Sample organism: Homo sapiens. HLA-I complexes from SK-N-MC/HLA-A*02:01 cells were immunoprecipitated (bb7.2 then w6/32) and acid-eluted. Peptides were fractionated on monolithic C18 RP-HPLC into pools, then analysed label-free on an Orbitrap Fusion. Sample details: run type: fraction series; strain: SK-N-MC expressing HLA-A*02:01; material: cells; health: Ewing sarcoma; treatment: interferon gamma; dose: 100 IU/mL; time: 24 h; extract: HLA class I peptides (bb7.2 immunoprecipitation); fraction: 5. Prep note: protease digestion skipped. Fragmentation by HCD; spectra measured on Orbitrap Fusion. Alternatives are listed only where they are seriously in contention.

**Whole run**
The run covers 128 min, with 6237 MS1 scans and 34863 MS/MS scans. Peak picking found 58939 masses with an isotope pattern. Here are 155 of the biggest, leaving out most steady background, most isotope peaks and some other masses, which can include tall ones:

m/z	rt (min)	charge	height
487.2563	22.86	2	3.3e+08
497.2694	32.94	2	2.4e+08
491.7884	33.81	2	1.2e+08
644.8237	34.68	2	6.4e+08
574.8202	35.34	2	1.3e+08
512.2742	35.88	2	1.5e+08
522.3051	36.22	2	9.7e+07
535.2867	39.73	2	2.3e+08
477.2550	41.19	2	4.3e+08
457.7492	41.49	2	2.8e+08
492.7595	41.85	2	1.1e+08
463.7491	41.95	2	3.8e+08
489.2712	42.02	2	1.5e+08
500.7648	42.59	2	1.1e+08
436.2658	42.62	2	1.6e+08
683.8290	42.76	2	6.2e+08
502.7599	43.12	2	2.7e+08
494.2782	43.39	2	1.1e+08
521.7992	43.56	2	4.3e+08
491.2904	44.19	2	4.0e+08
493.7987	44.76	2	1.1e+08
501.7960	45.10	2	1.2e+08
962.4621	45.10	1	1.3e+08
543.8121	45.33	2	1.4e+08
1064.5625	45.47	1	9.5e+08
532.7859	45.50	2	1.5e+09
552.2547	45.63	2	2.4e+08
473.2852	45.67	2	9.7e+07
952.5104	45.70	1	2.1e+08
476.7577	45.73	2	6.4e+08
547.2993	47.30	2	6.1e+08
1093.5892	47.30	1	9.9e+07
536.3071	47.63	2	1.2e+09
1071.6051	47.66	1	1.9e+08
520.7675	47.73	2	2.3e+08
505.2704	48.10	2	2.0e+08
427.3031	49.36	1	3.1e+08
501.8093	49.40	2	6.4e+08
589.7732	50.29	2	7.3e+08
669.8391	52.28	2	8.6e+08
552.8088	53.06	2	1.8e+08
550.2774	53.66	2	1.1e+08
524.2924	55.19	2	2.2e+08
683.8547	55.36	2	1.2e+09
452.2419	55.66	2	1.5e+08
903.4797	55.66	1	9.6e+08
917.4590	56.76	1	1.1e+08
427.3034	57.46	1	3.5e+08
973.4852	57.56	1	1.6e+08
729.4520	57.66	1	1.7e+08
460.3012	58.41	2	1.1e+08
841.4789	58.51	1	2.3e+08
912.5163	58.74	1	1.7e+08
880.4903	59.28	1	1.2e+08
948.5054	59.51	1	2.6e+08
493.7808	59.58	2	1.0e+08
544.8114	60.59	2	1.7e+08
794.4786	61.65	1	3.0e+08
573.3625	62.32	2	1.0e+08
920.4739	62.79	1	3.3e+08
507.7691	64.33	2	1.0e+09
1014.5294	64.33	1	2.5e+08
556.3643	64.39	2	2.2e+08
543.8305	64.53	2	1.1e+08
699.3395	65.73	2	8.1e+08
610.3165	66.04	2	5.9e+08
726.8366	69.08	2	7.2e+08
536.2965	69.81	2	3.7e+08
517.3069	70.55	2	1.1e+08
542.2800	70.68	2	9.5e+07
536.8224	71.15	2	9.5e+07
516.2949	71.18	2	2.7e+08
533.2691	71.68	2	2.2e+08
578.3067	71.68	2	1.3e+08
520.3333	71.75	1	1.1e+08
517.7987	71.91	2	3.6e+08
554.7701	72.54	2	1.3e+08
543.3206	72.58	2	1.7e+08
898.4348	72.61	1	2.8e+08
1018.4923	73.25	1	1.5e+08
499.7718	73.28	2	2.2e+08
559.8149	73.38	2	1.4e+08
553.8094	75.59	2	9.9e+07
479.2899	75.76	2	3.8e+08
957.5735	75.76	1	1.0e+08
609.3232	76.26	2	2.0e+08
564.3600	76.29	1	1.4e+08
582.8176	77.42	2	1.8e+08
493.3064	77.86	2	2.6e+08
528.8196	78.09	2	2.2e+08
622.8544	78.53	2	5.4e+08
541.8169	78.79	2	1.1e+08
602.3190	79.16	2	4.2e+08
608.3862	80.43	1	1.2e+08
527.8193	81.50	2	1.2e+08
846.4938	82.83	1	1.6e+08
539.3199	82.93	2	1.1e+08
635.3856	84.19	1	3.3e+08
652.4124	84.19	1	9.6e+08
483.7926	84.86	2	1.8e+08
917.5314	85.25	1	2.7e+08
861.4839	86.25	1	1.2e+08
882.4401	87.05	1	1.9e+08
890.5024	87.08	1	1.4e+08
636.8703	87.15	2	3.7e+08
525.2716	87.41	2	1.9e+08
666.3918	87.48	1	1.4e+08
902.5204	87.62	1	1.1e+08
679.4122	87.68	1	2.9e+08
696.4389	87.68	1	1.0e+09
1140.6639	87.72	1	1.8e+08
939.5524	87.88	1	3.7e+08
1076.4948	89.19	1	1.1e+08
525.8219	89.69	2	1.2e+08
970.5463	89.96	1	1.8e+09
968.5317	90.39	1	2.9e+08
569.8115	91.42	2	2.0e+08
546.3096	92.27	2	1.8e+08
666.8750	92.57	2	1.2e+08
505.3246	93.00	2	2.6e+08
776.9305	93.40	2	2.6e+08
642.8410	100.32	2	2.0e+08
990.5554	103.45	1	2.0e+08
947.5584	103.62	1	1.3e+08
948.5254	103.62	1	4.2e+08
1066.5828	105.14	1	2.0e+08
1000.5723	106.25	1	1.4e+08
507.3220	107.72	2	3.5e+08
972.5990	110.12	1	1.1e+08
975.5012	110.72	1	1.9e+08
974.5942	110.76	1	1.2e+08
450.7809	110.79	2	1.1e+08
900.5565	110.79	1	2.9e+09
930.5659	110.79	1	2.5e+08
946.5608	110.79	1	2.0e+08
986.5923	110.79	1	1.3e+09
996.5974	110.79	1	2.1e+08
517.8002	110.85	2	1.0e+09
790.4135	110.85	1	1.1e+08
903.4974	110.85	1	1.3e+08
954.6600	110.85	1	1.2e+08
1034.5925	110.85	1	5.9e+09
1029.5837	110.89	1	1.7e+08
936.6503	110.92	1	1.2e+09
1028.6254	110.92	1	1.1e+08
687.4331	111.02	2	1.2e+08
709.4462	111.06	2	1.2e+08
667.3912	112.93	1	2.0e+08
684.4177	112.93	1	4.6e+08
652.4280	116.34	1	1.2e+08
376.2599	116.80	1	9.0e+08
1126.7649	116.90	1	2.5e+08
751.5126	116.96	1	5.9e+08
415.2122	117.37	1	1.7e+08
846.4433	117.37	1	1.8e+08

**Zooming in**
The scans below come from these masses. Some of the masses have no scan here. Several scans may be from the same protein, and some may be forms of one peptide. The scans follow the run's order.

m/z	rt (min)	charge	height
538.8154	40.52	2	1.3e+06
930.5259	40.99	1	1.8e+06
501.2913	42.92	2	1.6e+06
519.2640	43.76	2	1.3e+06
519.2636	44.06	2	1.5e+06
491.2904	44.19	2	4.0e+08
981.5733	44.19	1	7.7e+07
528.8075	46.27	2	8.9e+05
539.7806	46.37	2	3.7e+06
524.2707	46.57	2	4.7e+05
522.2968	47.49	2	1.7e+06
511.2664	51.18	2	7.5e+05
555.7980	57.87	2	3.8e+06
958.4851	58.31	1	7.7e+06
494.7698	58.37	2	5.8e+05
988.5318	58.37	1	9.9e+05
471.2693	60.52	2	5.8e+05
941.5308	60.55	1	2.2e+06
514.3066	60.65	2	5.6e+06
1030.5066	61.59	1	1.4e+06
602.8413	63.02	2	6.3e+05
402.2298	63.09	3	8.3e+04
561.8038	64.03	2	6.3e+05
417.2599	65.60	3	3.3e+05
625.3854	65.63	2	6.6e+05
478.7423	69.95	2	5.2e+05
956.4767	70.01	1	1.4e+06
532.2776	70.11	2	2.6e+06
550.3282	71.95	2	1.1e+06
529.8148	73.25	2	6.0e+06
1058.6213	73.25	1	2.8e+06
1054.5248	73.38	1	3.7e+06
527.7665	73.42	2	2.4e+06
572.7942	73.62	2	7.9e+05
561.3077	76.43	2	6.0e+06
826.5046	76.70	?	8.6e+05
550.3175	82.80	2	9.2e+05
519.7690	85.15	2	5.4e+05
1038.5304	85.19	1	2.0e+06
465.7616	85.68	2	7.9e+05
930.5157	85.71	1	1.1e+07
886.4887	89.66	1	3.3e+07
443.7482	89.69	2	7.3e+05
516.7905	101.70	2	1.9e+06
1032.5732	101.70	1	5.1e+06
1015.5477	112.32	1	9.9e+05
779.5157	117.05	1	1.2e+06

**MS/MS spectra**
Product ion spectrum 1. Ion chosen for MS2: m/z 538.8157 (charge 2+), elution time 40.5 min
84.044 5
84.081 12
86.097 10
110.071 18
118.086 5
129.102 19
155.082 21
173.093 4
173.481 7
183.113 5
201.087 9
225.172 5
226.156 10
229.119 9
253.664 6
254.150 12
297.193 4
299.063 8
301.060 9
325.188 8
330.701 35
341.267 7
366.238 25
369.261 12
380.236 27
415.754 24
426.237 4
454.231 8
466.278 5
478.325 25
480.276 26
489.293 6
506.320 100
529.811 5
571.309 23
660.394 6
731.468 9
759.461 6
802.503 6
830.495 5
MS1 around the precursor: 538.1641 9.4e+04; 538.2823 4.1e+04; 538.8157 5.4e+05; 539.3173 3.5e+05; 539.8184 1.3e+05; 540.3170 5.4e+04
Putative peptide: RLVHPGVAEV [0.99]
Protein: Polymerase delta-interacting protein 3 (POLDIP3, Q9BY77)
Ion assignments: b4 506.320, b6++ 330.701, b7++ 380.236, b9++ 480.276, a4 478.325, b8++ 415.754, y6 571.309, int(PG) 155.082, immonium H 110.071, int(PGV) 254.150, b3 369.261, immonium L/I 86.097, int(AE) 201.087, y2-H2O 229.119, a7 731.468, int(PGVA) 325.188, int(PGVAE) 454.231, a3 341.267, b7 759.461, b4-NH3 489.293, b6 660.394, a8 802.503, immonium E-H2O 84.044, precursor-H2O++ 529.811, y1 118.086, b8 830.495, int(AE-CO) 173.093

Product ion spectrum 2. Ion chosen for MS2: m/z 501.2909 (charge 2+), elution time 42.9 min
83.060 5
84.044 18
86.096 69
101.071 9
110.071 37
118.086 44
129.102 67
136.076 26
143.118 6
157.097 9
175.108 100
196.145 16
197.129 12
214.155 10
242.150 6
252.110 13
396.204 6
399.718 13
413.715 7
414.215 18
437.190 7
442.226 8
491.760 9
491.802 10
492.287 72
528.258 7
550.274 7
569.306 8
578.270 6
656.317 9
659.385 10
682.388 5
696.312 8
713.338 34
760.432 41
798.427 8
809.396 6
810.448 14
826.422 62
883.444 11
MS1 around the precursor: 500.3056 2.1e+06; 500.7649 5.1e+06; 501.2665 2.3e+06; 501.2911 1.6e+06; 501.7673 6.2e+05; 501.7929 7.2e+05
Putative peptide: QLTSRLQGV [0.99]
Protein: BOS complex subunit NOMO1 (NOMO1, Q15155) (or a close relative)
Ion assignments: y2 175.108, precursor-H2O++ 492.287, immonium L/I 86.096, y1 118.086, y7 760.432, immonium Q-NH3 84.044, b7-NH3 810.448, a2 214.155, y6 659.385, y2-H2O 157.097, a1 101.071, b5-NH3 569.306, b2 242.150, b6-NH3 682.388
Looks chimeric with: YLHNQGIGV (2+, m/z 500.76): b3 414.215, b4 528.258, b5 656.317, b6 713.338, b7 826.422, b8 883.444

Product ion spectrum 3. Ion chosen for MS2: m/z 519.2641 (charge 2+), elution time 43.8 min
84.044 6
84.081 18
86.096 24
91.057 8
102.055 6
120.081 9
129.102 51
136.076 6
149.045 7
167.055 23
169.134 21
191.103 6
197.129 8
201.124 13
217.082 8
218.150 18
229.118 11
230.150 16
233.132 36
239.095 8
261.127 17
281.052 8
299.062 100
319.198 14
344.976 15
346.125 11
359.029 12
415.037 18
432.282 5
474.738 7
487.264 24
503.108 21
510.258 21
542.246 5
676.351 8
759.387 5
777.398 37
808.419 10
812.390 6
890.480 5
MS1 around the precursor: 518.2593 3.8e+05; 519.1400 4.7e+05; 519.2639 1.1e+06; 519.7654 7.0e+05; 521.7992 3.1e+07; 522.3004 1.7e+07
Putative peptide: M(ox)LTDEITKA [0.99]
Protein: Focadhesin (FOCAD, Q5VW36)
Ion assignments: y7 777.398, a2 233.132, immonium L/I 86.096, precursor-CH4SO++ 487.264, precursor-H2O++ 510.258, y2 218.150, immonium K-NH3 84.081, b2 261.127, y3 319.198, y2-NH3 201.124, int(TDE) 346.125, b2-CH4SO 197.129, y6 676.351, b8++ 474.738, immonium E 102.055, immonium E-H2O 84.044, y8 890.480, b5-CH4SO 542.246, y7-H2O 759.387, y4 432.282

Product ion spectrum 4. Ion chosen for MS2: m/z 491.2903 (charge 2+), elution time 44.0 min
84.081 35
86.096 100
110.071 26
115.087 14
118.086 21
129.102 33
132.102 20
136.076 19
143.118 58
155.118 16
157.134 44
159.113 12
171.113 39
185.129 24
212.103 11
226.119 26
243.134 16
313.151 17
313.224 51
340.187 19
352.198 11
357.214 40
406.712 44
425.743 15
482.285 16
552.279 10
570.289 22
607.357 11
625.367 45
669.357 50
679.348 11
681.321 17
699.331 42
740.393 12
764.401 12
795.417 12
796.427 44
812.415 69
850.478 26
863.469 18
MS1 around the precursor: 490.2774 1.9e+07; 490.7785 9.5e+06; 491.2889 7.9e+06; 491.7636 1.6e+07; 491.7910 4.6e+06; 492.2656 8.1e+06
Putative peptide: KIAPNTPQL [0.99]
Protein: BOS complex subunit NOMO1 (NOMO1, Q15155) (or a close relative)
Ion assignments: immonium L/I 86.096, b3 313.224, y6 669.357, b6 625.367, y3 357.214, immonium K-NH3 84.081, b8 850.478, y1 132.102, y3-NH3 340.187, int(PNT) 313.151, precursor-H2O++ 482.285, y2-NH3 243.134, b8++ 425.743, y7 740.393, b6-H2O 607.357

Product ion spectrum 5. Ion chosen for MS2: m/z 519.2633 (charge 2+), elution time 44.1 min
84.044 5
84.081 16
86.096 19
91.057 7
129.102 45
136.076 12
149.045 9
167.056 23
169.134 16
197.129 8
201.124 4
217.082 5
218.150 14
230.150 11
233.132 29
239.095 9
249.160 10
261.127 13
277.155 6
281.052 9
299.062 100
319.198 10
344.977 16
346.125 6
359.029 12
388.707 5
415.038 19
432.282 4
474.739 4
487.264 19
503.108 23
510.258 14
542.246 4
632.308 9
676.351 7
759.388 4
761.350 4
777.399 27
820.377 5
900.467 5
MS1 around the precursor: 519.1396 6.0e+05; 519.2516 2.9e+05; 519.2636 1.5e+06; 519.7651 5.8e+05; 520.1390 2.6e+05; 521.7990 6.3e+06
The same precursor as scan 3 and at about the same time. Recurring here: scan 3's b2, b8++, y2, y3, y4, y6 and y7.
Putative peptide: M(ox)LTDEITKA [0.99]
Protein: Focadhesin (FOCAD, Q5VW36)
Ion assignments: a2 233.132, y7 777.399, precursor-CH4SO++ 487.264, immonium L/I 86.096, immonium K-NH3 84.081, precursor-H2O++ 510.258, y2 218.150, b2 261.127, y3 319.198, b2-CH4SO 197.129, y6 676.351, int(TDE) 346.125, b7 820.377, immonium E-H2O 84.044, y2-NH3 201.124, b8++ 474.739, b5-CH4SO 542.246, y4 432.282, y7-H2O 759.388

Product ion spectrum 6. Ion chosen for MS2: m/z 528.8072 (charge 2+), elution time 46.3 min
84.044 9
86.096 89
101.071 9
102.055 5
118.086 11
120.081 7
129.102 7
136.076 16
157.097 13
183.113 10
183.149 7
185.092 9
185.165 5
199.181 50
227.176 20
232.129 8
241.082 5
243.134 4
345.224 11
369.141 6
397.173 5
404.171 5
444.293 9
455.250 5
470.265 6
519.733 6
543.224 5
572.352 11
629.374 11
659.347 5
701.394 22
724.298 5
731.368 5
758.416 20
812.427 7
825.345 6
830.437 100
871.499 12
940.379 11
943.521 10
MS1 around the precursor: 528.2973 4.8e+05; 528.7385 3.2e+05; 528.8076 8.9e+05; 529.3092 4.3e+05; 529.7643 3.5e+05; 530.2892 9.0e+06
Putative peptide: LLEQEVRAV [0.70]; else ILEENIRVA [0.25]
More than one peptide fits the precursor and some of the fragments.
Protein: Uncharacterized protein MISP3 (MISP3, Q96FF7), if the peptide is right
Ion assignments under the best match: y7 830.437, immonium L/I 86.096, a2 199.181, y6 701.394, b2 227.176, y1 118.086, y3 345.224, y8 943.521, y4 444.293, immonium Q 101.071, immonium E-H2O 84.044, y7-H2O 812.427, b8++ 470.265, immonium E 102.055, int(LE) 243.134

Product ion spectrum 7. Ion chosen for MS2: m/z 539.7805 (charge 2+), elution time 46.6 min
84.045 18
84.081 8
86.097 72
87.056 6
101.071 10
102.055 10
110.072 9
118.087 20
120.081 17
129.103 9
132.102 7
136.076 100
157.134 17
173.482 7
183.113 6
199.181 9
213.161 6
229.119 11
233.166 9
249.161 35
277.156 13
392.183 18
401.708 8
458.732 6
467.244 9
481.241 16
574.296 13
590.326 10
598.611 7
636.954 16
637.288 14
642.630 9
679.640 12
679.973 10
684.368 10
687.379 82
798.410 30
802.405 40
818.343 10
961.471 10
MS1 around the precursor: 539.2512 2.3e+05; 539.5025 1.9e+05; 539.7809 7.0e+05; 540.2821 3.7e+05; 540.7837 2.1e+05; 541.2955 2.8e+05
Putative peptide: LLRDGENYV [0.90]
Protein: BOS complex subunit NOMO1 (NOMO1, Q15155) (or a close relative)
Ion assignments: immonium Y 136.076, immonium L/I 86.097, b7 798.410, y1 118.087, immonium E-H2O 84.045, b8++ 481.241, immonium E 102.055, b8 961.471, b6 684.368, a2 199.181, immonium N 87.056

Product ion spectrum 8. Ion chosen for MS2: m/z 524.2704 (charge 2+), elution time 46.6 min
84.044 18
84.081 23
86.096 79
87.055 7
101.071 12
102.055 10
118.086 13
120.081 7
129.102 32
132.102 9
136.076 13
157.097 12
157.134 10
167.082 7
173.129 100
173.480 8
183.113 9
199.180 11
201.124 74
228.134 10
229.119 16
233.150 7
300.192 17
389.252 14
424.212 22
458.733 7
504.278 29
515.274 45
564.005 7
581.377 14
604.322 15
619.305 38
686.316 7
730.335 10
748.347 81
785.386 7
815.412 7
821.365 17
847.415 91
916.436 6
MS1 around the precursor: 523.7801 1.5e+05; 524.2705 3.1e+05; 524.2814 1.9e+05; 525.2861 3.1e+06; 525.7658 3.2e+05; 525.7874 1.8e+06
Putative peptide: SLVEDDRTL [0.99]
Protein: Nuclear pore complex protein Nup205 (NUP205, Q92621)
Ion assignments: a2 173.129, y7 847.415, y6 748.347, immonium L/I 86.096, b2 201.124, y5 619.305, y4 504.278, y7++ 424.212, immonium E-H2O 84.044, b3 300.192, int(VE) 229.119, y3 389.252, immonium E 102.055, y6-H2O 730.335, y1 132.102, b2-H2O 183.113, y2 233.150, b8 916.436

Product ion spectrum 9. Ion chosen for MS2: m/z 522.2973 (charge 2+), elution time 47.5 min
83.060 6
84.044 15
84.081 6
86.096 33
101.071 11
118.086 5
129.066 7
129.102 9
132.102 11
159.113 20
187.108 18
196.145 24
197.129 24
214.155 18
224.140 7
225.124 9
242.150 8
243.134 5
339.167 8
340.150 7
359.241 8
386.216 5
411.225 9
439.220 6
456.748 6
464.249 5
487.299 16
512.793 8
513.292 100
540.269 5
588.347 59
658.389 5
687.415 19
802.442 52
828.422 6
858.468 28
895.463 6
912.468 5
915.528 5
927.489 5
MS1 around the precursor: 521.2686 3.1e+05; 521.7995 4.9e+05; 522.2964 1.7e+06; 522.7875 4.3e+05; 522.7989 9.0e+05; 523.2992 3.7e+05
Putative peptide: QLDVTQRAL [0.99]
Protein: Zinc finger protein 460 (ZNF460, Q14592)
Ion assignments: precursor-H2O++ 513.292, y5 588.347, y7 802.442, immonium L/I 86.096, y6 687.415, a2 214.155, y4 487.299, immonium Q-NH3 84.044, a1 101.071, y1 132.102, b2-NH3 225.124, b3-H2O 339.167, b2 242.150, y3 359.241, b2-H2O 224.140, b3-NH3 340.150, b8++ 456.748, b8-NH3 895.463, b4-NH3 439.220, y8 915.528, b5-NH3 540.269, int(TQR) 386.216

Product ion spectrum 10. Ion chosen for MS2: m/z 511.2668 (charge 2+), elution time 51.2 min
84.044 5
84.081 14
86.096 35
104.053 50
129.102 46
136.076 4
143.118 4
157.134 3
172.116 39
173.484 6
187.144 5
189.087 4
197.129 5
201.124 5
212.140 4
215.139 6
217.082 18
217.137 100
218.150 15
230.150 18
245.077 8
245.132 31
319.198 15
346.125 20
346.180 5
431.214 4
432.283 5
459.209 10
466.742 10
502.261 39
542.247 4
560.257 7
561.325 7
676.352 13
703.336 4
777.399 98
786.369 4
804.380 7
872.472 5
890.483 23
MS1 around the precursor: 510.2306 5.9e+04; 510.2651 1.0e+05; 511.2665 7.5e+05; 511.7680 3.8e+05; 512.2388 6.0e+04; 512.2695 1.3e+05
Against scan 5, the neutral mass is about 15.99 Da lighter. The peaks in common include scan 5's y2, y3, y4, y6 and y7. Moved by the same mass, divided by the ion's charge: that scan's b2 to 245.132, b7 to 804.380, b8++ to 466.742.
Putative peptide: MLTDEITKA [0.99]
Protein: Focadhesin (FOCAD, Q5VW36)
Ion assignments: a2 217.137, y7 777.399, immonium M 104.053, precursor-H2O++ 502.261, immonium L/I 86.096, b2 245.132, y8 890.483, int(TDE) 346.125, int(TK) 230.150, int(TD) 217.082, y2 218.150, y3 319.198, immonium K-NH3 84.081, y6 676.352, b8++ 466.742, int(LTDE) 459.209, int(DE) 245.077, y5 561.325, b7 804.380, int(LT) 215.139, immonium E-H2O 84.044, y4 432.283, int(LT-CO) 187.144, y2-NH3 201.124, int(LT-H2O) 197.129, y8-H2O 872.472, b3 346.180, b6 703.336, b7-H2O 786.369, int(TK-H2O) 212.140, int(TD-CO) 189.087

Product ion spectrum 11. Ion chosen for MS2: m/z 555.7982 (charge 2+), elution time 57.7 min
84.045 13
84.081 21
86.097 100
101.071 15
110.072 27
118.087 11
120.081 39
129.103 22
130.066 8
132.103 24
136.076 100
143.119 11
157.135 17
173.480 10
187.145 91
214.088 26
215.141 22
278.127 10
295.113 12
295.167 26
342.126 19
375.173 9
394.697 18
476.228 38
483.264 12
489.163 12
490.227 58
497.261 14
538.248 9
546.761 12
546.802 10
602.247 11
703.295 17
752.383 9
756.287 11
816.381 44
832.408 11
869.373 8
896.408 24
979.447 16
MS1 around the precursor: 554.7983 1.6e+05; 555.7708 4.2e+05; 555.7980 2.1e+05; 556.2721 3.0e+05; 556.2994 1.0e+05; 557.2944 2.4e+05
Putative peptide: FM(ox)NIEKTLV [0.40]
Protein: SWI/SNF complex subunit SMARCC1 (SMARCC1, Q92922), if the peptide is right
Ion assignments: immonium L/I 86.097, immonium F 120.081, immonium K-NH3 84.081, b8++ 497.261, immonium E-H2O 84.045, b2 295.113, y1 118.087, precursor-H2O++ 546.802

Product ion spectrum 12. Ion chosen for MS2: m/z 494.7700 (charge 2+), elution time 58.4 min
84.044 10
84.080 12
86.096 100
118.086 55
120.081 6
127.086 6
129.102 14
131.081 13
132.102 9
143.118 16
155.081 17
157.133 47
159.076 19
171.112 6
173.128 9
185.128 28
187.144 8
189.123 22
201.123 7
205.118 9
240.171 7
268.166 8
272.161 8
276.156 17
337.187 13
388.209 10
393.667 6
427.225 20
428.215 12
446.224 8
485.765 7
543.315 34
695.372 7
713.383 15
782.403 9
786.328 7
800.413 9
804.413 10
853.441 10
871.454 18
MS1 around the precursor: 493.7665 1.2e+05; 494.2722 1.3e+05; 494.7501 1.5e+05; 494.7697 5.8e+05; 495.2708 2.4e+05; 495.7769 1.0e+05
Putative peptide: ALSSSPGISAV [0.99]
Protein: Enhancer of polycomb homolog 2 (EPC2, Q52LR7)
Ion assignments: immonium L/I 86.096, y1 118.086, a2 157.133, y6 543.315, b2 185.128, y2 189.123, int(SA) 159.076, b10 871.454, y3 276.156, int(PG) 155.081, b8 713.383, int(SA-CO) 131.081, b5-H2O 428.215, y9 804.413, b10-H2O 853.441, int(LS-CO) 173.128, b9-H2O 782.403, b9 800.413, int(PGI) 268.166, b3 272.161, b5 446.224, int(LS) 201.123, precursor-H2O++ 485.765, b8-H2O 695.372, y2-H2O 171.112, int(PG-CO) 127.086

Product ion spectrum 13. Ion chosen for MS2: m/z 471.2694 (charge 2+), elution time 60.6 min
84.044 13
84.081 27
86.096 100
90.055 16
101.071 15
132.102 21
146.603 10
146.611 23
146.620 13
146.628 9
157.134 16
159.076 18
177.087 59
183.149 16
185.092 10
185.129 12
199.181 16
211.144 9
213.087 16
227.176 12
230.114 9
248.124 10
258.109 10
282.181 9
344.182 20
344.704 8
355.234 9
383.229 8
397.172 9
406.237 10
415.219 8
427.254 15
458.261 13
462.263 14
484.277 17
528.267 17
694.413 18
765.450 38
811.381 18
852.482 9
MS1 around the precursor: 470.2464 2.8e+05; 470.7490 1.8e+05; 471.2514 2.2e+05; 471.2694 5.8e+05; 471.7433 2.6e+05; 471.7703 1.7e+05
Putative peptide: LLQEPIASA [0.99]
Protein: Methyl-CpG-binding domain protein 4 (MBD4, O95243)
Ion assignments: immonium L/I 86.096, y2 177.087, b7 765.450, y2-H2O 159.076, b6 694.413, b4 484.277, int(PI-CO) 183.149, y1 90.055, a2 199.181, int(IA-CO) 157.134, immonium Q 101.071, precursor-H2O++ 462.263, immonium E-H2O 84.044, y5 458.261, b2 227.176, int(IA) 185.129, int(QE) 258.109, y3 248.124, b3 355.234, int(PIA) 282.181, y3-H2O 230.114, int(PI) 211.144, b8 852.482

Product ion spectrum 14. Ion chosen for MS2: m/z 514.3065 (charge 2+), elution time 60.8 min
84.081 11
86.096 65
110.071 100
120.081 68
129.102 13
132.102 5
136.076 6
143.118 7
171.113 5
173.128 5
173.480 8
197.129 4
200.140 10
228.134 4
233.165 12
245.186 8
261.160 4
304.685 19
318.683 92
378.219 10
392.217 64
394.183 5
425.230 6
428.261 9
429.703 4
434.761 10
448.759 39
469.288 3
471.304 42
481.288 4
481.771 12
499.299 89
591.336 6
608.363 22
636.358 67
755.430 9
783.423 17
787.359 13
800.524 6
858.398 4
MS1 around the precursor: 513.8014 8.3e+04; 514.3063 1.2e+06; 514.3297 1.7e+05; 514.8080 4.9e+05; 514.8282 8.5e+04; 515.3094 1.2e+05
Putative peptide: RLASAHFIL [0.99]
Protein: Osteocrin (OSTN, P61366)
Ion assignments: immonium H 110.071, b6++ 318.683, b5 499.299, immonium F 120.081, b6 636.358, immonium L/I 86.096, b7++ 392.217, a5 471.304, b8++ 448.759, a6 608.363, b7 783.423, int(FI-CO) 233.165, a7 755.430, b4 428.261, y2 245.186, y1 132.102, int(FI) 261.160, b5-H2O 481.288

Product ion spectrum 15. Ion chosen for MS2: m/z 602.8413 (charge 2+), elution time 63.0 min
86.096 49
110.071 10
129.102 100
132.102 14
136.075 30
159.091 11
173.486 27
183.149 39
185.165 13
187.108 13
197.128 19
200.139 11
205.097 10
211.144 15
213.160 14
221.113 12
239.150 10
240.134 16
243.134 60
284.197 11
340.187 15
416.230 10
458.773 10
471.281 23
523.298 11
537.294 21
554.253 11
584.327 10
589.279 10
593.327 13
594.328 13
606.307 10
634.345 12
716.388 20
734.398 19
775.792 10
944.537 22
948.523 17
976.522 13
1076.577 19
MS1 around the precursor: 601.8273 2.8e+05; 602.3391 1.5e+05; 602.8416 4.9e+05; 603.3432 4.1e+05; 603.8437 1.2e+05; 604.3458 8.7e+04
Putative peptide: KQWKYPIEL [0.99]
Protein: Methyl-CpG-binding domain protein 4 (MBD4, O95243)
Ion assignments: y2-H2O 243.134, immonium L/I 86.096, int(PI-CO) 183.149, immonium Y 136.075, y4 471.281, b7 944.537, b8++ 537.294, b5-H2O 716.388, b5 734.398, y8 1076.577, y7 948.523, b2-NH3 240.134, int(PI) 211.144, int(PIE) 340.187, y1 132.102, precursor-NH3++ 594.328, y5 634.345, immonium W 159.091, int(QWKY) 606.307, b2-H2O 239.150, b6++ 416.230

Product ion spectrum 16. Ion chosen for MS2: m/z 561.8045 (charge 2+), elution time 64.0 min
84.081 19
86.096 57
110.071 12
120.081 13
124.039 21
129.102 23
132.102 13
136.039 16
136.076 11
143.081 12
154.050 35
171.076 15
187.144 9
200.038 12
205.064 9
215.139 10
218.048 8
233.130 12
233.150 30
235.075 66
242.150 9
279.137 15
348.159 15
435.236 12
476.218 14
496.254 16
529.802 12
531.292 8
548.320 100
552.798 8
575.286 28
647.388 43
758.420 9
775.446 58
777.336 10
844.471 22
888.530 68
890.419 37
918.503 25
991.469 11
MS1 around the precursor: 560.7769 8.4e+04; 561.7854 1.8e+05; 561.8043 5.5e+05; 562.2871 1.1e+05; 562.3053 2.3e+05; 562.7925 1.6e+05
Putative peptide: SM(ox)IQVPYRL [0.99]
Protein: Ubiquitin carboxyl-terminal hydrolase 25 (USP25, Q9UHP3)
Ion assignments: y4 548.320, y7 888.530, b2 235.075, y6 775.446, immonium L/I 86.096, y5 647.388, b5 575.286, b8++ 496.254, b2-CH4SO 171.076, b3 348.159, b4 476.218, y1 132.102, precursor-CH4SO++ 529.802, immonium Y 136.076, int(IQ) 242.150, y6-NH3 758.420, y4-NH3 531.292, precursor-H2O++ 552.798

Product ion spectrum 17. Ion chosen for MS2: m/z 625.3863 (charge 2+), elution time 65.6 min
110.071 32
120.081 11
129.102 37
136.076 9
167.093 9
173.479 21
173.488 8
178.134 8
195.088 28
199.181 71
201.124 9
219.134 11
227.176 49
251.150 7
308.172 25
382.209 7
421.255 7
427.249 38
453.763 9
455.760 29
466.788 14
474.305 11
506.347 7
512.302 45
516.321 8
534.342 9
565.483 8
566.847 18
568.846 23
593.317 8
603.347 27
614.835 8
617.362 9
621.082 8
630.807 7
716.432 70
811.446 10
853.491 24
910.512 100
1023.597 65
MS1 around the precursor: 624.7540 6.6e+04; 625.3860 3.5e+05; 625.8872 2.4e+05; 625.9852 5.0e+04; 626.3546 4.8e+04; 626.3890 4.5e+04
Putative peptide: LLIGHLERVTV [0.99]
Protein: Nuclear pore complex protein Nup205 (NUP205, Q92621)
Ion assignments: y8 910.512, a2 199.181, y6 716.432, y9 1023.597, b2 227.176, y9++ 512.302, y7++ 427.249, immonium H 110.071, y8++ 455.760, int(GH) 195.088, y5 603.347, int(IGH) 308.172, y7 853.491, y10++ 568.846, b10++ 566.847, b8++ 466.788, y4 474.305, y2 219.134, int(GH-CO) 167.093, b5 534.342, y2-H2O 201.124, b9++ 516.321, a5 506.347, int(LIGH) 421.255, int(HL) 251.150

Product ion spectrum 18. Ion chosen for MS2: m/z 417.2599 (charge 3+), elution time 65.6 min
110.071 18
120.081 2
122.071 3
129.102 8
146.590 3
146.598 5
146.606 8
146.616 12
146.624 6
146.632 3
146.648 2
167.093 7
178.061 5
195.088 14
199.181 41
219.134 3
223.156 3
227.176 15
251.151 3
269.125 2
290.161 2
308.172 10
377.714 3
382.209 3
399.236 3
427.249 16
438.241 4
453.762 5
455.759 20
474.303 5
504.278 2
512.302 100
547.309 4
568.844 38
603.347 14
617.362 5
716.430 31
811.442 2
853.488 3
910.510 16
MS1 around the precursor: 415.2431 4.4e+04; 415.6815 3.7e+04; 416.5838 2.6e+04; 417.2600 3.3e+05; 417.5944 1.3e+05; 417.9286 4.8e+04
Same neutral mass as scan 17, in a different charge state and at about the same time. Recurring here: that scan's y5, y6, y7, y7++, y8, y8++, y9++ and y10++.
Putative peptide: LLIGHLERVTV [0.99]
Protein: Nuclear pore complex protein Nup205 (NUP205, Q92621)
Ion assignments: y9++ 512.302, a2 199.181, y10++ 568.844, y6 716.430, y8++ 455.759, immonium H 110.071, y8 910.510, y7++ 427.249, b2 227.176, y5 603.347, int(GH) 195.088, int(IGH) 308.172, int(GH-CO) 167.093, y4 474.303, y2 219.134, y7 853.488, int(HL-CO) 223.156, int(LER) 399.236, int(HL) 251.151

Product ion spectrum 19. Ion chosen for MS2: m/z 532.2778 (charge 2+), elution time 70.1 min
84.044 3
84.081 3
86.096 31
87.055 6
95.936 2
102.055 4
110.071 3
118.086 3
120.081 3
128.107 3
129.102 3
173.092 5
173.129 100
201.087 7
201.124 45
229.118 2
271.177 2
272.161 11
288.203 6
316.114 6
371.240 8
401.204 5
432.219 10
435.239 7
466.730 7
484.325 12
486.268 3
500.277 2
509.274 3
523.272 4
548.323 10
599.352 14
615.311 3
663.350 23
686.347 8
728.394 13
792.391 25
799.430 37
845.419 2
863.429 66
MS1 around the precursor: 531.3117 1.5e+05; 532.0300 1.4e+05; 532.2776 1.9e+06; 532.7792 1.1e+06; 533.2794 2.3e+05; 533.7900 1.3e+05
Putative peptide: VTADELRM(ox)I [0.70]; else VTAEDLRM(ox)I [0.15]
Two adjacent residues could be the other way round.
Protein: Tudor domain-containing protein 1 (TDRD1, Q9BXT4), if the peptide is right
Ion assignments under the best match: a2 173.129, y7 863.429, b2 201.124, y7-CH4SO 799.430, immonium L/I 86.096, y6 792.391, y6-CH4SO 728.394, y4-CH4SO 484.325, b3 272.161, y7++ 432.219, y4 548.323, y3-CH4SO 371.240, b8++ 466.730, y3 435.239, int(ADE) 316.114, int(TA) 173.092, precursor-H2O++ 523.272, immonium E 102.055, immonium E-H2O 84.044, y7-H2O 845.419, precursor-CH4SO++ 500.277

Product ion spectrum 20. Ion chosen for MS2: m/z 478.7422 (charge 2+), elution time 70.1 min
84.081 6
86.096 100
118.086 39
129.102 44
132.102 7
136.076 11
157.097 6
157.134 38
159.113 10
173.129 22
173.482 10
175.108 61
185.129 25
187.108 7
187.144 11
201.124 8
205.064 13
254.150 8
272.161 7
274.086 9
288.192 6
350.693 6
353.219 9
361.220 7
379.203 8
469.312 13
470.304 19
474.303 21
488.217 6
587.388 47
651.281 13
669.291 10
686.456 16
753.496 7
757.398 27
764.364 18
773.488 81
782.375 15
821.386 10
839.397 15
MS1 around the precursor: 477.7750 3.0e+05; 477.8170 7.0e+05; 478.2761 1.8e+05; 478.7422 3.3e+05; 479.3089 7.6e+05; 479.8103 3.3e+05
Putative peptide: TIM(ox)GSYLGV [0.90]
Protein: Nuclear pore complex protein Nup205 (NUP205, Q92621)
Ion assignments: immonium L/I 86.096, y2 175.108, y1 118.086, b7-H2O 764.364, b7 782.375, b8 839.397, b6-H2O 651.281, a2 187.144, immonium Y 136.076, b8-H2O 821.386, b6 669.291, b5-H2O 488.217, y2-H2O 157.097, y3 288.192
Looks chimeric with: ALSVILRSV (2+, m/z 479.31): b2 185.129, b3 272.161, y3 361.220, y4 474.303, y5 587.388, y6 686.456, b7 753.496, y7 773.488

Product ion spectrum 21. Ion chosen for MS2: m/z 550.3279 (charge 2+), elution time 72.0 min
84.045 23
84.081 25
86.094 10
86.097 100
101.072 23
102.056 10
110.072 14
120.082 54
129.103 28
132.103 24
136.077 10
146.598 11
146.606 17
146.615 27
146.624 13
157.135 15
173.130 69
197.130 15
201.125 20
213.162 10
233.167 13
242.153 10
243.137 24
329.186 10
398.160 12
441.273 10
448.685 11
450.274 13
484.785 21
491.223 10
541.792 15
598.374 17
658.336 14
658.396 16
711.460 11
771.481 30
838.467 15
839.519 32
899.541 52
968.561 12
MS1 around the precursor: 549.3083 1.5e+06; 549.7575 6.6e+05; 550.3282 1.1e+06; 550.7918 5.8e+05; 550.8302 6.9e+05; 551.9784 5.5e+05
Putative peptide: SLQLRIQEL [0.99]
Protein: Transcription factor E3 (TFE3, P19532)
Ion assignments: immonium L/I 86.097, a2 173.130, y7 899.541, b7 839.519, y6 771.481, y2-H2O 243.137, y1 132.103, immonium Q 101.072, immonium E-H2O 84.045, b8++ 484.785, b2 201.125, b5 598.374, y5 658.396, y7++ 450.274, b8 968.561, b6 711.460, immonium E 102.056, int(LQ) 242.153, y7-H2O++ 441.273, b3 329.186

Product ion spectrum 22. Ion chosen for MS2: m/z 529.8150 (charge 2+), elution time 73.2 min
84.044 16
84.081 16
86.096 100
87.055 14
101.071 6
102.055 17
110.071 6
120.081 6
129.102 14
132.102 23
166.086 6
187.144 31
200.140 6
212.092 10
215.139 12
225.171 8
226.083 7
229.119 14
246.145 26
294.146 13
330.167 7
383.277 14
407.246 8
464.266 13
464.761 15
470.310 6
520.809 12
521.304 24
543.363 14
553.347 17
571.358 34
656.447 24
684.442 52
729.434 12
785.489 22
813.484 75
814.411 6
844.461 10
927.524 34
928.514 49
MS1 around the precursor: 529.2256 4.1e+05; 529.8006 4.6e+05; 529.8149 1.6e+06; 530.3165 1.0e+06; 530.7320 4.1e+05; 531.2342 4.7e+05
Putative peptide: RLISTLENL [0.99]
Protein: RecQ-like DNA helicase BLM (BLM, P54132)
Ion assignments: immonium L/I 86.096, b7 813.484, b6 684.442, b5 571.358, b8 927.524, int(TL-CO) 187.144, y2 246.145, a6 656.447, precursor-NH3++ 521.304, y1 132.102, a7 785.489, immonium E 102.055, b5-H2O 553.347, immonium E-H2O 84.044, b3 383.277, immonium N 87.055, a5 543.363, y2-NH3 229.119, b8++ 464.266, precursor-H2O++ 520.809, int(TL) 215.139, b7++ 407.246, b4 470.310

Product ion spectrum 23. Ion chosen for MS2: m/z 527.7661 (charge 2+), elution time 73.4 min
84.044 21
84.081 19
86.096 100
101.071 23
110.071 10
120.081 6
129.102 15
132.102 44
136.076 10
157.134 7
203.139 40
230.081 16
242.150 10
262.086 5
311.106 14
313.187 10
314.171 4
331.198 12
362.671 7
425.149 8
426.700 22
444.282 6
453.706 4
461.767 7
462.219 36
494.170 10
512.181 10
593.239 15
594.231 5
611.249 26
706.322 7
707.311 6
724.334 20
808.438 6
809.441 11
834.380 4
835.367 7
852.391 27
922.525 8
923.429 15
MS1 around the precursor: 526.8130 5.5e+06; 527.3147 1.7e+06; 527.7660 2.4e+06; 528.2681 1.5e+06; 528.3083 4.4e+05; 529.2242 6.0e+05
Putative peptide: YM(ox)NSVIQAL [0.99]
Protein: Ubiquitin carboxyl-terminal hydrolase 38 (USP38, Q8NB14)
Ion assignments: immonium L/I 86.096, y1 132.102, y2 203.139, b7 852.391, b5 611.249, immonium Q 101.071, immonium Q-NH3 84.044, b6 724.334, b8 923.429, b5-H2O 593.239, b2 311.106, y3 331.198, b4 512.181, immonium Y 136.076, y3-H2O 313.187, int(IQ) 242.150, b4-H2O 494.170, b3 425.149, b7-NH3 835.367, b6-H2O 706.322, b6-NH3 707.311, y4 444.282, int(M(ox)N) 262.086, y3-NH3 314.171, b7-H2O 834.380

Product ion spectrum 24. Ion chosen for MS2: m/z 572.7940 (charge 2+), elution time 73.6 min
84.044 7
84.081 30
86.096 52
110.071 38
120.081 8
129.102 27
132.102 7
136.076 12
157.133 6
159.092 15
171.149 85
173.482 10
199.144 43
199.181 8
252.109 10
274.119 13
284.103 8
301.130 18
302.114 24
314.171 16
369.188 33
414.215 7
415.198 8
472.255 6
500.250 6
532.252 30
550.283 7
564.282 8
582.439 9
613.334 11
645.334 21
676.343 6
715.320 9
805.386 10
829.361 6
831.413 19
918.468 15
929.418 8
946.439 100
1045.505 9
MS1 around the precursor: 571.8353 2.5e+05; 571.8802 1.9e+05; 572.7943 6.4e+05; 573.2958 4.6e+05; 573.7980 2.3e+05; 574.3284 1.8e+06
Putative peptide: VVDWLYHNV [0.99]
Protein: Segment polarity protein dishevelled homolog DVL-3 (DVL3, Q92997)
Ion assignments: y7 946.439, a2 171.149, immonium L/I 86.096, b2 199.144, immonium H 110.071, y3 369.188, y4 532.252, int(DW) 302.114, y5 645.334, y6 831.413, int(YH) 301.130, b3 314.171, immonium W 159.092, int(DW-CO) 274.119, immonium Y 136.076, b5 613.334, int(HN) 252.109, y8 1045.505, int(DWL) 415.198, precursor-NH3++ 564.282, y7-NH3 929.418, int(LYH) 414.215, b4 500.250, a4 472.255

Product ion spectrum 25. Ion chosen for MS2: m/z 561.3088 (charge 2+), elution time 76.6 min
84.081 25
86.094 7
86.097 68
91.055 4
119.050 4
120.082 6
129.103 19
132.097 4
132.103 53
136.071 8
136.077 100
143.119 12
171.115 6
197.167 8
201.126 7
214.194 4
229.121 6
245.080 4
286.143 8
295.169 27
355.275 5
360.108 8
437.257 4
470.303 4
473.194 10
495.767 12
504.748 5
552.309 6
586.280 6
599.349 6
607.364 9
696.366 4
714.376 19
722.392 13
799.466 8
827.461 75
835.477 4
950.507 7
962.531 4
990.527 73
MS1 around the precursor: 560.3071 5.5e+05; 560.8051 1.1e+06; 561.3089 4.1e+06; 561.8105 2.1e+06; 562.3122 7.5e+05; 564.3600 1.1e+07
Putative peptide: KILDEDLYI [0.99]
Protein: RecQ-like DNA helicase BLM (BLM, P54132)
Ion assignments: immonium Y 136.077, b7 827.461, b8 990.527, immonium L/I 86.097, y1 132.103, y2 295.169, immonium K-NH3 84.081, b6 714.376, b8++ 495.767, int(LDED) 473.194, a7 799.466, int(DED) 360.108, int(LD-CO) 201.126, b5 599.349, int(LD) 229.121, precursor-H2O++ 552.309, b3 355.275, int(DE) 245.080, b6-H2O 696.366, a2 214.194, a8 962.531, b4 470.303

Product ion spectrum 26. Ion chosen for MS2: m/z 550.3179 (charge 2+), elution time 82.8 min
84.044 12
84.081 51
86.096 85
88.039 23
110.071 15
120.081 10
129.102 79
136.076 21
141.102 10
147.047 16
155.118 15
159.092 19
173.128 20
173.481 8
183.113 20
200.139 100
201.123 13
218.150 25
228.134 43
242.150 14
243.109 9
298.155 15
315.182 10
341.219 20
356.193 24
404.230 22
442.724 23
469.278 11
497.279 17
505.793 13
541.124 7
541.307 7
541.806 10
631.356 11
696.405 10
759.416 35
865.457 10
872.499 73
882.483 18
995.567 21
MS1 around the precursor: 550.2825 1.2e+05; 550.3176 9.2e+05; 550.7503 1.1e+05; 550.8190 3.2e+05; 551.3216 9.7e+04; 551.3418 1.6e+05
Putative peptide: NLLQNIWKA [0.99]
Protein: Ubiquitin carboxyl-terminal hydrolase 38 (USP38, Q8NB14)
Ion assignments: a2 200.139, immonium L/I 86.096, y7 872.499, immonium K-NH3 84.081, b2 228.134, y6 759.416, y2 218.150, int(LQN) 356.193, y3 404.230, b3 341.219, immonium W 159.092, b7 882.483, b8-NH3++ 497.279, int(LQ) 242.150, y2-NH3 201.123, b8++ 505.793, immonium Q-NH3 84.044, y5 631.356, b4 469.278, precursor-NH3++ 541.806, int(WK) 315.182, b7-NH3 865.457, b6 696.405, int(QN) 243.109, precursor-H2O++ 541.307

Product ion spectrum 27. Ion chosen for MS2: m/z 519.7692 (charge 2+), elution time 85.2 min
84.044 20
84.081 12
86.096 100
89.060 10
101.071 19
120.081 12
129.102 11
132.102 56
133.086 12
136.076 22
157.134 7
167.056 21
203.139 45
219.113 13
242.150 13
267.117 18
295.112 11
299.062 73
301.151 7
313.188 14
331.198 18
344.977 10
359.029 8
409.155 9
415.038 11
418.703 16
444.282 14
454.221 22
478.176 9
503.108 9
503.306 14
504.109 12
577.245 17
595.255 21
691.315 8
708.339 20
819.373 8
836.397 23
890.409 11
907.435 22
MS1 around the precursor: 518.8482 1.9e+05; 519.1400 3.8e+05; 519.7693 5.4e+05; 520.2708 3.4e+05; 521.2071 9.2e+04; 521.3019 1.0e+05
Compared with scan 23, this peptide measures about 15.99 Da lighter. Shared peaks include that scan's y1, y2, y3 and y4. Moved by the same mass: scan 23's b2 to 295.112, b3 to 409.155, b5 to 595.255, b6 to 708.339, b7 to 836.397.
Putative peptide: YMNSVIQAL [0.99]
Protein: Ubiquitin carboxyl-terminal hydrolase 38 (USP38, Q8NB14)
Ion assignments: immonium L/I 86.096, y1 132.102, y2 203.139, b7 836.397, b8 907.435, immonium Y 136.076, b5 595.255, b6 708.339, immonium Q-NH3 84.044, immonium Q 101.071, a2 267.117, y3 331.198, b5-H2O 577.245, y4 444.282, y3-H2O 313.188, int(IQ) 242.150, b2 295.112, b8-NH3 890.409, b4-H2O 478.176, b3 409.155, b7-NH3 819.373, b6-NH3 691.315, int(NSV) 301.151

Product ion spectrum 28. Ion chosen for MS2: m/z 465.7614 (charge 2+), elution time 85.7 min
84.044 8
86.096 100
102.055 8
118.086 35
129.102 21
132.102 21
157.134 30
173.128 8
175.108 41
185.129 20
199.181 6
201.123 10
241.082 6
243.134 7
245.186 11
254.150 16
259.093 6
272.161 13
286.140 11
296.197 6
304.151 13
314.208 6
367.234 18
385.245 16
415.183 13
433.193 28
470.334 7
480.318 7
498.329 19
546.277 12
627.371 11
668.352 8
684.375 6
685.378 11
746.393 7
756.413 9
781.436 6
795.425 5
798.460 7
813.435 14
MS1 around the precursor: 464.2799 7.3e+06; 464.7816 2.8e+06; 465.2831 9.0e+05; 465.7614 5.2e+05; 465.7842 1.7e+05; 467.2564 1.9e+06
Putative peptide: ALSLLEEGV [0.99]
Protein: Nuclear pore complex protein Nup205 (NUP205, Q92621)
Ion assignments: immonium L/I 86.096, y2 175.108, y1 118.086, a2 157.134, y4 433.193, b2 185.129, b5 498.329, b4-H2O 367.234, b4 385.245, b3-H2O 254.150, b8 813.435, b3 272.161, y3 304.151, y4-H2O 415.183, y5 546.277, y3-H2O 286.140, b6 627.371, int(LS) 201.123, b7 756.413, int(LS-CO) 173.128, immonium E 102.055, immonium E-H2O 84.044, int(LE) 243.134, y7 746.393, a5 470.334, b5-H2O 480.318, int(EE) 259.093, int(LSL) 314.208, int(LSL-H2O) 296.197, int(EE-H2O) 241.082, b8-H2O 795.425

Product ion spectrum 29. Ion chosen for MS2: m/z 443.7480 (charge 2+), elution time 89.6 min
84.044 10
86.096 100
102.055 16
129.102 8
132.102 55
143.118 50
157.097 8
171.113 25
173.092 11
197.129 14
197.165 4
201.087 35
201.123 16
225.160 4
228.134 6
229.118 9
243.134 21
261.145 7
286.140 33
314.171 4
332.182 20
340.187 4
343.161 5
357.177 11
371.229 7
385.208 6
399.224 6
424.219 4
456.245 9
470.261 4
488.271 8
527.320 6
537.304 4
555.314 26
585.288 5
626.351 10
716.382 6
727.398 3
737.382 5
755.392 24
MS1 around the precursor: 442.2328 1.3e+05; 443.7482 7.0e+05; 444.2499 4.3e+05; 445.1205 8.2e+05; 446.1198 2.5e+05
Putative peptide: GLDIGVAEI [0.99]
Protein: Zinc finger protein 318 (ZNF318, Q5VUA4)
Ion assignments: immonium L/I 86.096, y1 132.102, a2 143.118, int(AE) 201.087, b3 286.140, b6 555.314, b2 171.113, b8 755.392, y2-H2O 243.134, y3 332.182, immonium E 102.055, int(LD-CO) 201.123, int(AE-CO) 173.092, int(GVAE) 357.177, immonium E-H2O 84.044, b7 626.351, b5 456.245, int(LD) 229.118, int(GV) 157.097, int(GV-CO) 129.102, y5 488.271, y2 261.145, a4 371.229, b4 399.224, int(GVA) 228.134, a6 527.320, y7 716.382, int(DIGV) 385.208, b8-H2O 737.382, b6-H2O 537.304, y3-H2O 314.171, y5-H2O 470.261, a8 727.398

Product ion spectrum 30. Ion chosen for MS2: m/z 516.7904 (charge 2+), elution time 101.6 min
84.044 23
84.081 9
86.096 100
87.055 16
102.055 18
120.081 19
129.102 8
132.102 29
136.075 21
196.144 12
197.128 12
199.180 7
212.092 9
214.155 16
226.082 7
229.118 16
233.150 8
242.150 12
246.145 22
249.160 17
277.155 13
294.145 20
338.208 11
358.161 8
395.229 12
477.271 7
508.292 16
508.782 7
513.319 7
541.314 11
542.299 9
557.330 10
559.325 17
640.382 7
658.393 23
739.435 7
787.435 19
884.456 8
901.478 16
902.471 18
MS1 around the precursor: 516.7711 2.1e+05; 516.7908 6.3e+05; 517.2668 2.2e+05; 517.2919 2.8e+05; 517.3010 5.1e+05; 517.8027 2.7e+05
Putative peptide: QILGFVENL [0.99]
Protein: Focadhesin (FOCAD, Q5VW36)
Ion assignments: immonium L/I 86.096, y1 132.102, immonium E-H2O 84.044, b6 658.393, y2 246.145, b7 787.435, immonium F 120.081, immonium E 102.055, b5 559.325, y2-NH3 229.118, b8 901.478, a2 214.155, immonium N 87.055, b4-NH3 395.229, b2 242.150, b5-H2O 541.314, b3-NH3 338.208, b5-NH3 542.299, y3-NH3 358.161, b8-NH3 884.456, b6-H2O 640.382

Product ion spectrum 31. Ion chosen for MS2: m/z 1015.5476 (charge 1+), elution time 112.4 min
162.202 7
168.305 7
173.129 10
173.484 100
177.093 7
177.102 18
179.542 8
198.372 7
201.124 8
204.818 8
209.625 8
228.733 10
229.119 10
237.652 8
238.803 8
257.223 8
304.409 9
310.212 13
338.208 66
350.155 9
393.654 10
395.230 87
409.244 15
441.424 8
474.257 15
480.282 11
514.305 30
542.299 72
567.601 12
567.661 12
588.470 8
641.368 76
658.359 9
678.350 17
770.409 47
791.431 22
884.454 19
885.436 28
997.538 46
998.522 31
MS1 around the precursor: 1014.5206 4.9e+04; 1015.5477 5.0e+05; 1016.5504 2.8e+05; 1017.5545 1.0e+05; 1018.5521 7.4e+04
Against scan 30, the neutral mass is about 17.03 Da lighter. Shifted by that mass: scan 30's b5 to 542.299, b6 to 641.368, b7 to 770.409, b8 to 884.454.
Putative peptide: (pyro)-QILGFVENL [0.99]
Protein: Focadhesin (FOCAD, Q5VW36)
Ion assignments: b4 395.230, b6 641.368, b5 542.299, b3 338.208, b7 770.409, precursor-H2O 997.538, precursor-NH3 998.522, a5 514.305, y7 791.431, b8 884.454, y6 678.350, y4 474.257, a3 310.212, int(VE) 229.119, int(VE-CO) 201.124

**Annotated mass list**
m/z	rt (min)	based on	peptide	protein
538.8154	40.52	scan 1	RLVHPGVAEV	POLDIP3
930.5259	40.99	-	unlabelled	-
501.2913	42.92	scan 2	QLTSRLQGV	NOMO1 (or a close relative)
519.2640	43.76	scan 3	M(ox)LTDEITKA	FOCAD
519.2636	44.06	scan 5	M(ox)LTDEITKA	FOCAD
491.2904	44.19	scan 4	KIAPNTPQL	NOMO1 (or a close relative)
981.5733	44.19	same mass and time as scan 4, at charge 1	KIAPNTPQL	NOMO1 (or a close relative)
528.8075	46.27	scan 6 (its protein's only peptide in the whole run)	LLEQEVRAV (uncertain)	MISP3, if the peptide is right (rests on one peptide)
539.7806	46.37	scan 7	LLRDGENYV	NOMO1 (or a close relative)
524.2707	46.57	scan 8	SLVEDDRTL	NUP205
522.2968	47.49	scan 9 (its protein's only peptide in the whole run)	QLDVTQRAL	ZNF460 (rests on one peptide)
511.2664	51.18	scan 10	MLTDEITKA	FOCAD
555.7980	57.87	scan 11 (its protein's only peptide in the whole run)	FM(ox)NIEKTLV (only a guess)	SMARCC1, if the peptide is right (rests on one peptide)
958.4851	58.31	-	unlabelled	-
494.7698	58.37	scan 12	ALSSSPGISAV	EPC2
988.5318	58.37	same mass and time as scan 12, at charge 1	ALSSSPGISAV	EPC2
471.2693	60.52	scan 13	LLQEPIASA	MBD4
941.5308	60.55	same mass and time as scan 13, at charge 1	LLQEPIASA	MBD4
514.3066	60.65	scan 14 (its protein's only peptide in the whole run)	RLASAHFIL	OSTN (rests on one peptide)
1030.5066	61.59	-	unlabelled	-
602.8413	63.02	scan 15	KQWKYPIEL	MBD4
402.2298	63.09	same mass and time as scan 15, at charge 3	KQWKYPIEL	MBD4
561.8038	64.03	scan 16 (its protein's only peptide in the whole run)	SM(ox)IQVPYRL	USP25 (rests on one peptide)
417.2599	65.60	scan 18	LLIGHLERVTV	NUP205
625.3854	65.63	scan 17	LLIGHLERVTV	NUP205
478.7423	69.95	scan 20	TIM(ox)GSYLGV	NUP205
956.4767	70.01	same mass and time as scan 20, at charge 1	TIM(ox)GSYLGV	NUP205
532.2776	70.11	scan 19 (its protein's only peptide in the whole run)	VTADELRM(ox)I (uncertain)	TDRD1, if the peptide is right (rests on one peptide)
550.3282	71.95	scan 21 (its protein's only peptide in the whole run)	SLQLRIQEL	TFE3 (rests on one peptide)
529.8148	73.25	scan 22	RLISTLENL	BLM
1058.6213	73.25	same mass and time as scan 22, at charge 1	RLISTLENL	BLM
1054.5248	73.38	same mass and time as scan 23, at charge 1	YM(ox)NSVIQAL	USP38
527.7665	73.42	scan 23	YM(ox)NSVIQAL	USP38
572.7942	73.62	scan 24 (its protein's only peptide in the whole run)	VVDWLYHNV	DVL3 (rests on one peptide)
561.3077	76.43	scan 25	KILDEDLYI	BLM
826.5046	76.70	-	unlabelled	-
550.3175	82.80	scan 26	NLLQNIWKA	USP38
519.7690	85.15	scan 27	YMNSVIQAL	USP38
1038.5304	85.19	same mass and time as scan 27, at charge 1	YMNSVIQAL	USP38
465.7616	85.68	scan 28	ALSLLEEGV	NUP205
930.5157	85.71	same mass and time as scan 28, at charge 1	ALSLLEEGV	NUP205
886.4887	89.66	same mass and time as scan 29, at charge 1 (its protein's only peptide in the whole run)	GLDIGVAEI	ZNF318 (rests on one peptide)
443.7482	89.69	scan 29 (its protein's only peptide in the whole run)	GLDIGVAEI	ZNF318 (rests on one peptide)
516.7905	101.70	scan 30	QILGFVENL	FOCAD
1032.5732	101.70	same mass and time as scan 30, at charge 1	QILGFVENL	FOCAD
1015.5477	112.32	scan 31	(pyro)-QILGFVENL	FOCAD
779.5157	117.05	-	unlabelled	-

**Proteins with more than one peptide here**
- Scans 2, 4 and 7: 3 peptides of BOS complex subunit NOMO1 (NOMO1, Q15155). These scans cover residues 392-400, 1103-1111 and 1186-1194 of its 1222 residues. Each could also come from a close relative.
- Scans 3, 5, 10, 30 and 31: 2 peptides of Focadhesin (FOCAD, Q5VW36). These scans cover residues 940-948 and 1481-1489 of its 1801 residues.
- Scans 8, 17, 18, 20 and 28: 4 peptides of Nuclear pore complex protein Nup205 (NUP205, Q92621). These scans cover residues 248-258, 474-482, 819-827 and 1528-1536 of its 2012 residues.
- Scans 13 and 15: 2 peptides of Methyl-CpG-binding domain protein 4 (MBD4, O95243). These scans cover residues 64-72 and 526-534 of its 580 residues.
- Scans 22 and 25: 2 peptides of RecQ-like DNA helicase BLM (BLM, P54132). These scans cover residues 775-783 and 1153-1161 of its 1417 residues.
- Scans 23, 26 and 27: 2 peptides of Ubiquitin carboxyl-terminal hydrolase 38 (USP38, Q8NB14). These scans cover residues 200-208 and 455-463 of its 1042 residues.